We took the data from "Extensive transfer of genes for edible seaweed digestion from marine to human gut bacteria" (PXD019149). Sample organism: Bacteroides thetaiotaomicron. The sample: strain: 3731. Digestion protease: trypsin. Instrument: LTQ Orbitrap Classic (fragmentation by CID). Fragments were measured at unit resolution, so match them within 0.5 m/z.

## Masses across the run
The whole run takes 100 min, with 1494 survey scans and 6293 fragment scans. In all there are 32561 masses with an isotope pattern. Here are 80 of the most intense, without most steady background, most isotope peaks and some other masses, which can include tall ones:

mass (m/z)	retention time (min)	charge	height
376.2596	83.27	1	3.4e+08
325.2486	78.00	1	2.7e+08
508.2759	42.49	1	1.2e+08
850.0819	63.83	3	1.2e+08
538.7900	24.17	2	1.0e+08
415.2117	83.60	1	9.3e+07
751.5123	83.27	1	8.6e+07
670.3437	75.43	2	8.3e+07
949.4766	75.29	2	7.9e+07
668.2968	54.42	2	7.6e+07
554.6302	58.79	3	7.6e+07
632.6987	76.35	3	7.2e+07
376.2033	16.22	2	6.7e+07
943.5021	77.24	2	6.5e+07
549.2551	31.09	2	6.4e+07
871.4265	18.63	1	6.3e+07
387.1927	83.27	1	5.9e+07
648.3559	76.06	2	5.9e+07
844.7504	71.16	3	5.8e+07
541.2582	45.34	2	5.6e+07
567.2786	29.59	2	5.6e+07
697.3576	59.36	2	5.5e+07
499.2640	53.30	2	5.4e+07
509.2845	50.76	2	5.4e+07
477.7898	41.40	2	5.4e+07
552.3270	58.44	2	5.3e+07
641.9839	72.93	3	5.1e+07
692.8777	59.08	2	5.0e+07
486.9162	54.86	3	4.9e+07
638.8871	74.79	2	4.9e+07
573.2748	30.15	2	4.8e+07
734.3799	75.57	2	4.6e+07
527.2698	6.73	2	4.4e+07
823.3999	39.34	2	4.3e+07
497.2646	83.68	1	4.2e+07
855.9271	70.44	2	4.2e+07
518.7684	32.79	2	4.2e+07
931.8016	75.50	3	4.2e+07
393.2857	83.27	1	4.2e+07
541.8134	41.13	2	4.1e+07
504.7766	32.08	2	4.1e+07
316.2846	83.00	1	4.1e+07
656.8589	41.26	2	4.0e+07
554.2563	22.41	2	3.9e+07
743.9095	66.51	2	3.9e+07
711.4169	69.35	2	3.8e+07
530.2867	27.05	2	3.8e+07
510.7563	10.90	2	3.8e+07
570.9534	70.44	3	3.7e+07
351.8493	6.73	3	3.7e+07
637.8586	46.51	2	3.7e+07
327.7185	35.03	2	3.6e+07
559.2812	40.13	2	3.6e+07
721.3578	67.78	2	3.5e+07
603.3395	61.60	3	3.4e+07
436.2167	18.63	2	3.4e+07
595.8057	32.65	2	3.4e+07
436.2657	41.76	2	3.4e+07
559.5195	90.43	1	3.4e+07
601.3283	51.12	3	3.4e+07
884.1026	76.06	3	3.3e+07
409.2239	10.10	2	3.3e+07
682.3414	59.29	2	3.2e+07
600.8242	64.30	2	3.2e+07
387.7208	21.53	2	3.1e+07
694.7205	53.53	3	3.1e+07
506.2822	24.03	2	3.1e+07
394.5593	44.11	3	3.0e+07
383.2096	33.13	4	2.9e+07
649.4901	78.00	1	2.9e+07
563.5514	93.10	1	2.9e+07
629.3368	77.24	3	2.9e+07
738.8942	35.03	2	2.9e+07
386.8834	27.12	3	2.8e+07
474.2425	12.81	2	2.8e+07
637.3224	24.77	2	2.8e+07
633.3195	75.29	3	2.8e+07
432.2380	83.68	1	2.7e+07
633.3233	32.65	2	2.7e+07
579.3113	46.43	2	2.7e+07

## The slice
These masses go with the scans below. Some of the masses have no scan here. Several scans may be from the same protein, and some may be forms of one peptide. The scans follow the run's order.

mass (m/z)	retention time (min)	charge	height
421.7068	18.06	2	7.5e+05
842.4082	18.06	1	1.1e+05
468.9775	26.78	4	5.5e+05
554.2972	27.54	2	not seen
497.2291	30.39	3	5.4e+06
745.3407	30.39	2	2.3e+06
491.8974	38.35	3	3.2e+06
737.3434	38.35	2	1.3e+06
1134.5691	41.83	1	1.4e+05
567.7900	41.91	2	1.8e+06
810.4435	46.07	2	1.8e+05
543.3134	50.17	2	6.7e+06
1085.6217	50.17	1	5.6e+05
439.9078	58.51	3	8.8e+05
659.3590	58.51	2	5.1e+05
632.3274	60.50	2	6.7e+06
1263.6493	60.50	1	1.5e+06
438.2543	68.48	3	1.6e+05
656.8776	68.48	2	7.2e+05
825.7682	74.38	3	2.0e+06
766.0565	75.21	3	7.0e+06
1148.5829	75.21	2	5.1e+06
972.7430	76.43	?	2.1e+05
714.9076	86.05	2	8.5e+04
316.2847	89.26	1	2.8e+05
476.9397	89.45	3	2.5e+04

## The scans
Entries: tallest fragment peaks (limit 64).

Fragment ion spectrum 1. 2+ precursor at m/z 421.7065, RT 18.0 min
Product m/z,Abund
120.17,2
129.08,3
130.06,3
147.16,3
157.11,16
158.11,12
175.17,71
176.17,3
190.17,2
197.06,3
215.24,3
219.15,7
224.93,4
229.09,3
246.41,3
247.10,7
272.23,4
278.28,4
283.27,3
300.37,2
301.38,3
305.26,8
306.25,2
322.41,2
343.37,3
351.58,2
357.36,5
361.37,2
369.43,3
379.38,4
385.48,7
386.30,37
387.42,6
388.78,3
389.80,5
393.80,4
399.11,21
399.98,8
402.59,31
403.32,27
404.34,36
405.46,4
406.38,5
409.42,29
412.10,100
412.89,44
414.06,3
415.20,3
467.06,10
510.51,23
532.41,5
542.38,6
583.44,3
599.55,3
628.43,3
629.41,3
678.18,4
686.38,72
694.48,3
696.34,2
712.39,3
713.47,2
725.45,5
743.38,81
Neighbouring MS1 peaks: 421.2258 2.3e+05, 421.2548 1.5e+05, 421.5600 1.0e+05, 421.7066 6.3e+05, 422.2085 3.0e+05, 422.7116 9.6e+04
Annotated peaks: y1+ = 147.16 | y2+ = 278.28 | y3+ = 379.38 | y4+ = 542.38 | y5+ = 629.41 | y6+ = 686.38 | y7+ = 743.38 | b2+ = 157.11 | b7+ = 696.34 | y7-H2O+ = 725.45 | b4-H2O+ = 283.27
Proposed peptide: VGGSYTMK
Probability correct: 99%

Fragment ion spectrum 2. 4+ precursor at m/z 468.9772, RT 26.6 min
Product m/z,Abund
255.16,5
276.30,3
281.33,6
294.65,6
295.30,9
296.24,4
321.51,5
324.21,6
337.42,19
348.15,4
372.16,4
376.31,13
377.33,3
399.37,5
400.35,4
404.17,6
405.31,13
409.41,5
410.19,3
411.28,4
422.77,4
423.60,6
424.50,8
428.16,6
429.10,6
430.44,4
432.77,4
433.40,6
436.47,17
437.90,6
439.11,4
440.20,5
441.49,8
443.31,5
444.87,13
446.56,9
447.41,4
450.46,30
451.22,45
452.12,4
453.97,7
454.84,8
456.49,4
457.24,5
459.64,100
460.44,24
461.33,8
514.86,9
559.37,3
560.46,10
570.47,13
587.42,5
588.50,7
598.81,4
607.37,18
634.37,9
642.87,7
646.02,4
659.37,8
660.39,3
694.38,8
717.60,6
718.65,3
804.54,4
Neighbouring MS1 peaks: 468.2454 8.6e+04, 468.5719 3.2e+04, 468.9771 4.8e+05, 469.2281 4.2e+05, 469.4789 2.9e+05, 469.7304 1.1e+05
Annotated peaks: none made
Proposed peptide: unknown

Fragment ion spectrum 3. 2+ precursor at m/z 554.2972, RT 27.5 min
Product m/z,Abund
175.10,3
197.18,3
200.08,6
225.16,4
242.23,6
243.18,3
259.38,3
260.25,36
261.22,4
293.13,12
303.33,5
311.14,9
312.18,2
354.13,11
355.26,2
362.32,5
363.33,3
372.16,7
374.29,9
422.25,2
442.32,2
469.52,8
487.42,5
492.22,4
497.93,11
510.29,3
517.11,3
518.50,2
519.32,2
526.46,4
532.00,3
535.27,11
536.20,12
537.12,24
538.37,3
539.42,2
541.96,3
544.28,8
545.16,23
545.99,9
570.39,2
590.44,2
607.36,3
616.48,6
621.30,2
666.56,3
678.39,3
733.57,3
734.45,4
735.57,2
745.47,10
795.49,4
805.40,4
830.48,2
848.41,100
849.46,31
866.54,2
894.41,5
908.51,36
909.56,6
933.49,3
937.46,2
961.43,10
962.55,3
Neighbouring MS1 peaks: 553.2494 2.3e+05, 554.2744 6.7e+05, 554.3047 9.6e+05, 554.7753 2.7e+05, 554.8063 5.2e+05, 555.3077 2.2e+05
Annotated peaks: y2+ = 303.33 | y3+ = 374.29 | y4+ = 487.42 | y5+ = 616.48 | y6+ = 745.47 | y7+ = 908.51 | b2+ = 200.08 | b4+ = 492.22 | b5+ = 621.30 | b6+ = 734.45 | b7+ = 805.40 | b8+ = 961.43 | a8+ = 933.49 | parent-H2O++ = 545.16 | b6+ 13C = 735.57 | y7+ 13C = 909.56 | b8+ 13C = 962.55
Proposed peptide: AQYEEIARK
Probability correct: 90%

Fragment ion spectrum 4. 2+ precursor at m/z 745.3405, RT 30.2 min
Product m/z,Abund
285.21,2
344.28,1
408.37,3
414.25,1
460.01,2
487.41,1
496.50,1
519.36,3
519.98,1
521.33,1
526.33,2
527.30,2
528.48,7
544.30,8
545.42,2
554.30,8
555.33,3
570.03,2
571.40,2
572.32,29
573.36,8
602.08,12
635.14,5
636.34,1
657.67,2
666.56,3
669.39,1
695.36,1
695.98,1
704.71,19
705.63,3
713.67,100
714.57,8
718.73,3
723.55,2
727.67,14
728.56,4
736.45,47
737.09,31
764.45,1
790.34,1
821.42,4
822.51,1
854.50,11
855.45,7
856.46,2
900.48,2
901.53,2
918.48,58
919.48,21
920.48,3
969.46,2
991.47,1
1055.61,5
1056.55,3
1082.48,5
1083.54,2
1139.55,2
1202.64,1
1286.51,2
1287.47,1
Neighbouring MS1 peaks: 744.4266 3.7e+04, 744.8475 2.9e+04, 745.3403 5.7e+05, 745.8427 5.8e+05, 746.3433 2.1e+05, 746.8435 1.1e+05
Annotated peaks: y4+ = 408.37 | y5+ = 521.33 | y8+ = 821.42 | y9+ = 918.48 | y10+ = 1055.61 | y10++ = 528.48 | y11++ = 602.08 | y12++ = 666.56 | b5+ = 572.32 | b8+ = 855.45 | b9+ = 969.46 | b10+ = 1082.48 | b11+ = 1139.55 | y10-H2O++ = 519.36 | b5-H2O+ = 554.30 | a5+ = 544.30 | parent-H2O++ = 736.45 | b5-H2O+ 13C = 555.33 | b5+ 13C = 573.36 | y8+ 13C = 822.51 | b8+ 13C = 856.46 | y9+ 13C = 919.48 | y10+ 13C = 1056.55 | b10+ 13C = 1083.54
Proposed peptide: GTEFHPGENIGM[Oxidation]GK
Probability correct: 99%

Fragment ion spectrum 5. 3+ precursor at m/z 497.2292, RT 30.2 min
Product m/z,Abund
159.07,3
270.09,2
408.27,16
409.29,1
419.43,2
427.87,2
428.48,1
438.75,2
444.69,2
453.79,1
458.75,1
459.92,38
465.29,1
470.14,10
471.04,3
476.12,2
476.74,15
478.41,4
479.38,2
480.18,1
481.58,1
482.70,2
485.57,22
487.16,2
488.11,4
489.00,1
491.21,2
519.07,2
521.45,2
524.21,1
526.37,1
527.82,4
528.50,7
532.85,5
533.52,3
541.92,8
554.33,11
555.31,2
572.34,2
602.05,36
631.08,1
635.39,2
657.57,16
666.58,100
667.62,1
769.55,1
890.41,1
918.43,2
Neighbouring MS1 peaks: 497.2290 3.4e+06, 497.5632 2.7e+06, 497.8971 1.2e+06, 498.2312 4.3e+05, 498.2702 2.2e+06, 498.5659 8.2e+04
The same neutral mass as scan 4, at another charge and at about the same time. The peaks in common include scan 4's y4+, y5+, y10++, y11++ and y12++.
Annotated peaks: y4+ = 408.27 | y5+ = 521.45 | y9++ = 459.92 | y10++ = 528.50 | y11++ = 602.05 | y12++ = 666.58 | y12+++ = 444.69 | y13+++ = 478.41 | b2+ = 159.07 | b9++ = 485.57 | b10++ = 541.92 | y12-H2O++ = 657.57 | b3-H2O+ = 270.09 | b5-H2O+ = 554.33 | b10-H2O++ = 532.85 | y4+ 13C = 409.29 | b5-H2O+ 13C = 555.31
Proposed peptide: GTEFHPGENIGM[Oxidation]GK
Probability correct: 99%

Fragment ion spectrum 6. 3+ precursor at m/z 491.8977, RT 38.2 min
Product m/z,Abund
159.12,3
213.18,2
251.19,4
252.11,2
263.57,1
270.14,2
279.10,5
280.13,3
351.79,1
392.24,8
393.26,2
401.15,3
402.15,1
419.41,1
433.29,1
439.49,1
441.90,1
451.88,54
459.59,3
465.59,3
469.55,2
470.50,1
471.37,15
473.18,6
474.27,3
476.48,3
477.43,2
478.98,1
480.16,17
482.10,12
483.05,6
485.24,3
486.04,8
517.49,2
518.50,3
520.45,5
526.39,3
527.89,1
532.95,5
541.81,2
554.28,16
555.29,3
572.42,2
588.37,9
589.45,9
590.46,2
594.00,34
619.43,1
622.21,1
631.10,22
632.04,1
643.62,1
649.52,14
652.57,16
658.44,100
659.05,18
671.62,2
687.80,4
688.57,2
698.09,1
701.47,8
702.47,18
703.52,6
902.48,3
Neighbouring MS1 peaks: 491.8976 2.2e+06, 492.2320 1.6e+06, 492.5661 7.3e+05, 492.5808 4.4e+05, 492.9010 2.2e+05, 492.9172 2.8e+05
Relative to scan 5, this peptide measures about 15.99 Da lighter. The peaks in common include that scan's b2+ and b9++. Shifted by that mass, divided by the ion's charge: that scan's y4+ to 392.24, y9++ to 451.88, y10++ to 520.45, y11++ to 594.00, y12++ to 658.44.
Annotated peaks: y4+ = 392.24 | y9+ = 902.48 | y9++ = 451.88 | y10++ = 520.45 | y11++ = 594.00 | y12++ = 658.44 | b2+ = 159.12 | b9++ = 485.24 | y12-H2O++ = 649.52 | b3-H2O+ = 270.14 | b5-H2O+ = 554.28 | parent-H2O+++ = 486.04 | y4+ 13C = 393.26 | b5-H2O+ 13C = 555.29
Proposed peptide: GTEFHPGENIGMGK
Probability correct: 99%

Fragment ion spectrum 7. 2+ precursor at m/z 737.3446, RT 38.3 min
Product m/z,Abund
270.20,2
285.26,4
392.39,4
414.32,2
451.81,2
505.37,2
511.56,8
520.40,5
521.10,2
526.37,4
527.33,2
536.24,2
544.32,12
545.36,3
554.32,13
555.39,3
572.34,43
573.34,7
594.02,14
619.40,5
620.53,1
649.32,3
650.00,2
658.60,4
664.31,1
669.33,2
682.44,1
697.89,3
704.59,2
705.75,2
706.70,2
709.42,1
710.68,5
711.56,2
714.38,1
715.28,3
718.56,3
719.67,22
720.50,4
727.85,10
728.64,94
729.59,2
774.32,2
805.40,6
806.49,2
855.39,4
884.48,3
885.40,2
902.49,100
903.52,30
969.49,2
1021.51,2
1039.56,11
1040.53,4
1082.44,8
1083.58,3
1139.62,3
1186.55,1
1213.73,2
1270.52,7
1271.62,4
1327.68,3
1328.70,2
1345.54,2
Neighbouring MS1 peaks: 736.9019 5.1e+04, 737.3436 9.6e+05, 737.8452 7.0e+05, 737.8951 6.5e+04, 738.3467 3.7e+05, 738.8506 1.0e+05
Same neutral mass as scan 6, at another charge and at about the same time. Shared peaks include scan 6's y4+, y9+, y10++, y11++ and y12++.
Annotated peaks: y4+ = 392.39 | y5+ = 505.37 | y6+ = 619.40 | y8+ = 805.40 | y9+ = 902.49 | y10+ = 1039.56 | y10++ = 520.40 | y11++ = 594.02 | y12++ = 658.60 | b5+ = 572.34 | b8+ = 855.39 | b9+ = 969.49 | b10+ = 1082.44 | b11+ = 1139.62 | b12+ = 1270.52 | b13+ = 1327.68 | y9-H2O+ = 884.48 | y12-H2O++ = 649.32 | b3-H2O+ = 270.20 | b5-H2O+ = 554.32 | a5+ = 544.32 | parent-H2O++ = 728.64 | b5-H2O+ 13C = 555.39 | b5+ 13C = 573.34 | y6+ 13C = 620.53 | y8+ 13C = 806.49 | y9+ 13C = 903.52 | y10+ 13C = 1040.53 | b10+ 13C = 1083.58 | b12+ 13C = 1271.62 | b13+ 13C = 1328.70
Proposed peptide: GTEFHPGENIGMGK
Probability correct: 99%

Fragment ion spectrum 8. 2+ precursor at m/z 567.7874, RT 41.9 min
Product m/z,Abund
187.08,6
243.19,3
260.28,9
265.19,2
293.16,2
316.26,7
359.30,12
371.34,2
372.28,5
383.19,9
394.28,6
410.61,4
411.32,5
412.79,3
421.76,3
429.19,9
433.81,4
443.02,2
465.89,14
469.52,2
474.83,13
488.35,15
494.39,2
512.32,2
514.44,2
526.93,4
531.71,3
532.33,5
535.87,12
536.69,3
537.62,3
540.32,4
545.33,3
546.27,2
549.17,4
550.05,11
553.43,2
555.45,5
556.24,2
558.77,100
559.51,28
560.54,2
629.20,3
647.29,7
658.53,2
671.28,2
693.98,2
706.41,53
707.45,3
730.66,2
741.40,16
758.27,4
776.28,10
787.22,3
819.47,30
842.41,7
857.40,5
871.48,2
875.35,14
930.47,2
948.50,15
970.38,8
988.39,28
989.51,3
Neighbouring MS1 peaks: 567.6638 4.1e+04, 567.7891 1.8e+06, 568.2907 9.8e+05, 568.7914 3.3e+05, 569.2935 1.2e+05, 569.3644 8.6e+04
Annotated peaks: y2+ = 260.28 | y3+ = 359.30 | y4+ = 488.35 | y6+ = 706.41 | y7+ = 819.47 | y8+ = 948.50 | y8++ = 474.83 | y9++ = 532.33 | b2+ = 187.08 | b3+ = 316.26 | b4+ = 429.19 | b6+ = 647.29 | b7+ = 776.28 | b8+ = 875.35 | b9+ = 988.39 | y2-NH3+ = 243.19 | y8-H2O+ = 930.47 | y8-H2O++ = 465.89 | b4-H2O+ = 411.32 | b6-H2O+ = 629.20 | b7-H2O+ = 758.27 | b8-H2O+ = 857.40 | b9-H2O+ = 970.38 | parent-H2O++ = 558.77 | y6+ 13C = 707.45 | b9+ 13C = 989.51
Proposed peptide: ADELM[Oxidation]AEVLK
Probability correct: 99%

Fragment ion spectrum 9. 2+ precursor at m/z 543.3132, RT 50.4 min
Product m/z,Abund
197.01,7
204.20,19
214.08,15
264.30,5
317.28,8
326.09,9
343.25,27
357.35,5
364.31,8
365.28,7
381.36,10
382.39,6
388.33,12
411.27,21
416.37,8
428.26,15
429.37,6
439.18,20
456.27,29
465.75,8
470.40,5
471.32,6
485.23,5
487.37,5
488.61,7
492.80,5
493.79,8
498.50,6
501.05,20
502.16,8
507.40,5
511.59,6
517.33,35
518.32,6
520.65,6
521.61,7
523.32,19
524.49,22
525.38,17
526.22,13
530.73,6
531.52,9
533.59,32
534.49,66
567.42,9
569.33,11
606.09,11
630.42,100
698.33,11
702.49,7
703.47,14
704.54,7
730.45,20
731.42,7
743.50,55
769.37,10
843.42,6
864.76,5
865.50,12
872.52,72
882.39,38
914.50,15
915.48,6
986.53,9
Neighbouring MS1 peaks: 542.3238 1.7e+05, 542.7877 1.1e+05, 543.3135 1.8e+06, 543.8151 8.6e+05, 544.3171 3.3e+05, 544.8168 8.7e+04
Annotated peaks: y2+ = 204.20 | y3+ = 317.28 | y4+ = 388.33 | y5+ = 517.33 | y6+ = 630.42 | y7+ = 743.50 | y8+ = 872.52 | y9+ = 986.53 | y9++ = 493.79 | b2+ = 214.08 | b3+ = 343.25 | b4+ = 456.27 | b5+ = 569.33 | b6+ = 698.33 | b7+ = 769.37 | b8+ = 882.39 | b2-NH3+ = 197.01 | b3-NH3+ = 326.09 | b4-NH3+ = 439.18 | b8-NH3+ = 865.50 | a4+ = 428.26 | parent-H2O++ = 534.49 | y5+ 13C = 518.32
Proposed peptide: VNEIIEAIGK
Probability correct: 99%

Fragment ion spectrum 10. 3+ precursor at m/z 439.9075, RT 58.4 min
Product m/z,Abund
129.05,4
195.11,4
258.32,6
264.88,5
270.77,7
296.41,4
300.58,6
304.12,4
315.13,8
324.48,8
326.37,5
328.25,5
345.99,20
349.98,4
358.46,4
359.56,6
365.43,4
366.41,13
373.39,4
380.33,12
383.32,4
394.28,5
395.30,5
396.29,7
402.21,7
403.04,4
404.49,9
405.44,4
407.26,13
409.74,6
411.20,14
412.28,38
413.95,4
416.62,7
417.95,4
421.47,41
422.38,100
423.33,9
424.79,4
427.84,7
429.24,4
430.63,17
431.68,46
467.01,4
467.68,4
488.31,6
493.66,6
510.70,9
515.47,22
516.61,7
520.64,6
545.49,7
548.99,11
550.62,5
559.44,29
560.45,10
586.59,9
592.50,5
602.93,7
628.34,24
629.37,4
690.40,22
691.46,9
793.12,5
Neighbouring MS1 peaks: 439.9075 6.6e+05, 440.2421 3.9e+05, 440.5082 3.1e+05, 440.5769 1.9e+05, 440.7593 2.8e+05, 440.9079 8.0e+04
Annotated peaks: y4+ = 488.31 | y5+ = 559.44 | y6+ = 690.40 | y6++ = 345.99 | b6+ = 628.34 | b7++ = 380.33 | b11++ = 586.59 | b5+ or y9-H2O++ = 515.47 | y5+ 13C = 560.45 | b6+ 13C = 629.37 | y6+ 13C = 691.46
Proposed peptide: AKADELMAEVLK
Probability correct: 99%

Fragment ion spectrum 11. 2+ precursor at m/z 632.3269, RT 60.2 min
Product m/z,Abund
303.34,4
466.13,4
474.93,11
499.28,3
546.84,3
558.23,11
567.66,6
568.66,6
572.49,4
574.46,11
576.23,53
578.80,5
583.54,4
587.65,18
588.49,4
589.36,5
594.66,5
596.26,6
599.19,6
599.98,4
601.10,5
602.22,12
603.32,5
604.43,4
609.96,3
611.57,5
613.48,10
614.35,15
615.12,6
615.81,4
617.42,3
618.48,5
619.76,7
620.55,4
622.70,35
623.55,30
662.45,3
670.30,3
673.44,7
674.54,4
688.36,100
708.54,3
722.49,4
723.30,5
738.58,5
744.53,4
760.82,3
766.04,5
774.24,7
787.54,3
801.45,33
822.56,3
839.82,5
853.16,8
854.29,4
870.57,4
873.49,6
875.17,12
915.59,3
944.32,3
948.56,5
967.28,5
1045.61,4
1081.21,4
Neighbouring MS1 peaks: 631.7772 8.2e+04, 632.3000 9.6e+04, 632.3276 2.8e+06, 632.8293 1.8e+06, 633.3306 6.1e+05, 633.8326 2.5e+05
Annotated peaks: y7+ = 688.36 | y8+ = 801.45 | b5+ = 576.23 | b6+ = 673.44 | b7+ = 744.53 | b8+ = 873.49 | b10+ = 1045.61 | y7-H2O+ = 670.30 | b5-H2O+ = 558.23 | b6+ 13C = 674.54
Proposed peptide: YVSIIPAEATEA
Probability correct: 99%

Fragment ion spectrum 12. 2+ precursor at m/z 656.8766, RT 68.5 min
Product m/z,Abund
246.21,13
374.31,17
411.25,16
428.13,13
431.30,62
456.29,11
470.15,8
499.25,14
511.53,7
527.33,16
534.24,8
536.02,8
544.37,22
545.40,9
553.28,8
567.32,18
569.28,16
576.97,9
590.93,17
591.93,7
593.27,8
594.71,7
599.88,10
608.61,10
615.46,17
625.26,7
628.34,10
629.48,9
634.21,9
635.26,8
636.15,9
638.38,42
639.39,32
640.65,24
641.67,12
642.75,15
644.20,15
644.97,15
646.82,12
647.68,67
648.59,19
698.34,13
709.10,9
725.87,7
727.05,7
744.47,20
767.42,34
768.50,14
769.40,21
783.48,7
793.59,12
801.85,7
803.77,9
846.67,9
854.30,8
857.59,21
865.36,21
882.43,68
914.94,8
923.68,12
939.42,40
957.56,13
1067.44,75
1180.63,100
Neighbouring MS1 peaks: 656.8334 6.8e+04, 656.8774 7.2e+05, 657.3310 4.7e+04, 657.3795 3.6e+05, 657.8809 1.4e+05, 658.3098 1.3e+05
Against scan 9, this peptide measures about 227.13 Da heavier. The peaks in common include that scan's b4+, b5+, b6+, b7+ and b8+. Moved by the same mass: that scan's y2+ to 431.30 (y4+ here), y3+ to 544.37 (y5+ here), y4+ to 615.46 (y6+ here), y5+ to 744.47 (y7+ here), y6+ to 857.59 (y8+ here).
Annotated peaks: y2+ = 246.21 | y3+ = 374.31 | y4+ = 431.30 | y5+ = 544.37 | y6+ = 615.46 | y7+ = 744.47 | y8+ = 857.59 | b4+ = 456.29 | b5+ = 569.28 | b6+ = 698.34 | b7+ = 769.40 | b8+ = 882.43 | b9+ = 939.42 | b10+ = 1067.44 | b11+ = 1180.63 | y5-NH3+ = 527.33 | b8-NH3+ = 865.36 | a4+ = 428.13 | parent-H2O++ = 647.68 | y5+ 13C = 545.40
Proposed peptide: VNEIIEAIGKLN
Probability correct: 99%

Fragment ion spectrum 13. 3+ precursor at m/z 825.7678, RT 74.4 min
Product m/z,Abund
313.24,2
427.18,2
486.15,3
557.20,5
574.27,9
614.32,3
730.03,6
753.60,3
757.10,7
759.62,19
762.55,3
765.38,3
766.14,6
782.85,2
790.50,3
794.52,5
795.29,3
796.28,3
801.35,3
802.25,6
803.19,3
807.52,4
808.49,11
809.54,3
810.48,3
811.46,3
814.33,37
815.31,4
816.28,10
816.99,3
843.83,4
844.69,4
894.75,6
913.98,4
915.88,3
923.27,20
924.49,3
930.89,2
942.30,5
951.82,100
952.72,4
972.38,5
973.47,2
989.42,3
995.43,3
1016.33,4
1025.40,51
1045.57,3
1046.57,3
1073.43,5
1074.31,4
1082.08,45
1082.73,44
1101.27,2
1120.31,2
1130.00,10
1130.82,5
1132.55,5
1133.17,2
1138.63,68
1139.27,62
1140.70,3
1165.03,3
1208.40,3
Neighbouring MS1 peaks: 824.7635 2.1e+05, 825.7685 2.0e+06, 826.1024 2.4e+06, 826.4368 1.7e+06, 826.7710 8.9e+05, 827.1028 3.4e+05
Annotated peaks: y4+ = 486.15 | y6+ = 762.55 | y12++ = 730.03 | y13++ = 794.52 | y16++ = 923.27 | y17++ = 951.82 | y18++ = 1025.40 | y19++ = 1082.08 | y20++ = 1138.63 | y20+++ = 759.62 | b3+ = 313.24 | b4+ = 427.18 | b5+ = 574.27 | y20-H2O++ or y20-NH3++ = 1130.00
Proposed peptide: AQLNFGGTVENVVIRDEFPLEK
Probability correct: 99%

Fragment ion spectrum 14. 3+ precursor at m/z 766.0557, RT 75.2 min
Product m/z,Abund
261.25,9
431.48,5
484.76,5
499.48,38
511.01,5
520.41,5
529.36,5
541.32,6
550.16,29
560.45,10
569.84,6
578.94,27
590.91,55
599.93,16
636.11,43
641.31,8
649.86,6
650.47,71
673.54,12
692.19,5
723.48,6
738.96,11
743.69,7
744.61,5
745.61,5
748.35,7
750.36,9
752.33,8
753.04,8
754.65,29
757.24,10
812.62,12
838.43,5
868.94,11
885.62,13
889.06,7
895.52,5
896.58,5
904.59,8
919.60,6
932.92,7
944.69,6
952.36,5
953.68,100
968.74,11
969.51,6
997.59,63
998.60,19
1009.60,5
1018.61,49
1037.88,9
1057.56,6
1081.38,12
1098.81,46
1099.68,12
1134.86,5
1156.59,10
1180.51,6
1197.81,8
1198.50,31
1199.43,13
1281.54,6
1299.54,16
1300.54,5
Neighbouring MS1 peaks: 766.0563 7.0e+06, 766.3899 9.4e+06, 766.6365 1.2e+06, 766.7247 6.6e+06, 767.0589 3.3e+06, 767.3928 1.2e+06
Annotated peaks: y3+ = 261.25 | y5+ = 431.48 | y6+ = 560.45 | y7+ = 673.54 | y10+ = 997.59 | y10++ = 499.48 | y11+ = 1098.81 | y11++ = 550.16 | y12+ = 1197.81 | y14++ = 723.48 | b11+ = 1198.50 | b12+ = 1299.54 | b15++ = 812.62 | b16++ = 868.94 | b19++ = 1018.61 | b19-H2O++ = 1009.60 | b11+ 13C = 1199.43 | b12+ 13C = 1300.54
Proposed peptide: M[Oxidation]GPLSADYFTVTPQVLEAVGGK
Probability correct: 90%

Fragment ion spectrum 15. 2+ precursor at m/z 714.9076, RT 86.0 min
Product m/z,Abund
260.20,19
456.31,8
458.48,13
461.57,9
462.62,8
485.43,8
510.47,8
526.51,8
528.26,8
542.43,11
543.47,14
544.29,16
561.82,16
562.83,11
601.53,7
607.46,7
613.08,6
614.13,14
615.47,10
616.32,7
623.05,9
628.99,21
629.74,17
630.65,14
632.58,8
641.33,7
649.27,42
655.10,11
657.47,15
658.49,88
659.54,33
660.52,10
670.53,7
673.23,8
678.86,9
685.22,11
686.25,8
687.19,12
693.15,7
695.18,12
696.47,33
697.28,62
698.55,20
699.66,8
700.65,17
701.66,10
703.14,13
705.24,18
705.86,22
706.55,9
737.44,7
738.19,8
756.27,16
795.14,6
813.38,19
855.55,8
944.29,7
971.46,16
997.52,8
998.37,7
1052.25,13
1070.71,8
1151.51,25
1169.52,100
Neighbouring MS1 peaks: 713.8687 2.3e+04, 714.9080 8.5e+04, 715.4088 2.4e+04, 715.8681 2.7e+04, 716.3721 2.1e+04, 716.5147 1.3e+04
Annotated peaks: y2+ = 260.20 | y4+ = 458.48 | y7+ = 673.23 | b6+ = 485.43 | b7+ = 614.13 | b8+ = 685.22 | b9+ = 756.27 | b10+ = 813.38 | b12+ = 971.46 | b13+ = 1070.71 | b14+ = 1169.52 | b15++ = 649.27 | y5-NH3+ = 542.43 | b14-H2O+ = 1151.51 | parent-H2O++ = 705.86
Proposed peptide: SAAAAIEAAGGTVVKL
Probability correct: 99%

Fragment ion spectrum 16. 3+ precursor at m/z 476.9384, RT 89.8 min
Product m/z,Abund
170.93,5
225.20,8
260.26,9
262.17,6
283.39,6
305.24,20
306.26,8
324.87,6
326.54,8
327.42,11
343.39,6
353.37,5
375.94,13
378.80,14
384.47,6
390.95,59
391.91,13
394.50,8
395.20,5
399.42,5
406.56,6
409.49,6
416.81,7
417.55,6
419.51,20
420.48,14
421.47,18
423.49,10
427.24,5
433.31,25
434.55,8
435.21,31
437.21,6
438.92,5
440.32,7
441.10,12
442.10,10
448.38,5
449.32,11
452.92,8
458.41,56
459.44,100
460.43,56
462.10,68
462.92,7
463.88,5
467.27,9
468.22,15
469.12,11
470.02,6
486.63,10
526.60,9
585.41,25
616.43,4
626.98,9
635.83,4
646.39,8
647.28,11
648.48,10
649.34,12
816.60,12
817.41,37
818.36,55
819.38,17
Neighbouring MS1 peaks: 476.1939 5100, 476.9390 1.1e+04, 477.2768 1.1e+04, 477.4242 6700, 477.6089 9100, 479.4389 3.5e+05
Same neutral mass as scan 15, in a different charge state, but 4 min later. Recurring here: that scan's b15++, y2+ and y4+.
Annotated peaks: y2+ = 260.26 | y4+ = 458.41 | y6+ = 616.43 | y14++ = 635.83 | b8++ = 343.39 | b9++ = 378.80 | b12++ = 486.63 | b14++ = 585.41 | b15++ = 649.34 | y4-H2O+ = 440.32 | y14-H2O++ = 626.98 | b6-H2O+ = 467.27
Proposed peptide: SAAAAIEAAGGTVVKL
Probability correct: 85%

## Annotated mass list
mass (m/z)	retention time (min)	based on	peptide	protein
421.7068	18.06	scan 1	VGGSYTMK	Tetratricopeptide repeat (A0A0P0EPF9)
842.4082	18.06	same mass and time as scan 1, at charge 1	VGGSYTMK	Tetratricopeptide repeat (A0A0P0EPF9)
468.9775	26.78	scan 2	unassigned	-
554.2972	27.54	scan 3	AQYEEIARK	-
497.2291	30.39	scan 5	GTEFHPGENIGM[Oxidation]GK	rpmA
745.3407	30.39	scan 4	GTEFHPGENIGM[Oxidation]GK	rpmA
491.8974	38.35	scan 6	GTEFHPGENIGMGK	rpmA
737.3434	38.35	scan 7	GTEFHPGENIGMGK	rpmA
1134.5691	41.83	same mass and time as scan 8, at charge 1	ADELM[Oxidation]AEVLK	Uncharacterized protein (A0A139JW73)
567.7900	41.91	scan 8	ADELM[Oxidation]AEVLK	Uncharacterized protein (A0A139JW73)
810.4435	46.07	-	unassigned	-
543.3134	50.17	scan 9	VNEIIEAIGK	Uncharacterized protein (A0A139JW73)
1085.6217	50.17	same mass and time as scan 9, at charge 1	VNEIIEAIGK	Uncharacterized protein (A0A139JW73)
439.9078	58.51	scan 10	AKADELMAEVLK	Uncharacterized protein (A0A139JW73)
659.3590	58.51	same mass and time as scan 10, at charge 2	AKADELMAEVLK	Uncharacterized protein (A0A139JW73)
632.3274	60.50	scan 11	YVSIIPAEATEA	rpmA
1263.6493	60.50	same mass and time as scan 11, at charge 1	YVSIIPAEATEA	rpmA
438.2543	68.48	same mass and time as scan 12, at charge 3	VNEIIEAIGKLN	Uncharacterized protein (A0A139JW73)
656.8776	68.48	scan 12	VNEIIEAIGKLN	Uncharacterized protein (A0A139JW73)
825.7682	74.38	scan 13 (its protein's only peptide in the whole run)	AQLNFGGTVENVVIRDEFPLEK	ilvC (rests on one peptide)
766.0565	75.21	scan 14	M[Oxidation]GPLSADYFTVTPQVLEAVGGK	Tetratricopeptide repeat (A0A0P0EPF9)
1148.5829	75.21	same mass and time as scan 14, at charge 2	M[Oxidation]GPLSADYFTVTPQVLEAVGGK	Tetratricopeptide repeat (A0A0P0EPF9)
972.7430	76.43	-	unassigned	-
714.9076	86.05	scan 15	SAAAAIEAAGGTVVKL	rplO
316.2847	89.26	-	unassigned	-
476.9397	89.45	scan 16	SAAAAIEAAGGTVVKL	rplO

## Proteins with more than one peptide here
- Scans 1 and 14: 2 peptides of Tetratricopeptide repeat (ERS852511_04496, A0A0P0EPF9). These scans cover residues 24-45 and 101-108 of its 563 residues.
- Scans 4, 5, 6, 7 and 11: 2 peptides of Large ribosomal subunit protein bL27 (rpmA, Q89ZR3). These scans cover residues 42-55 and 78-89 of its 89 residues.
- Scans 8, 9, 10 and 12: 4 peptides of Uncharacterized protein (BatF92_15170, A0A139JW73). These scans cover residues 35-46 and 78-89 of its 89 residues.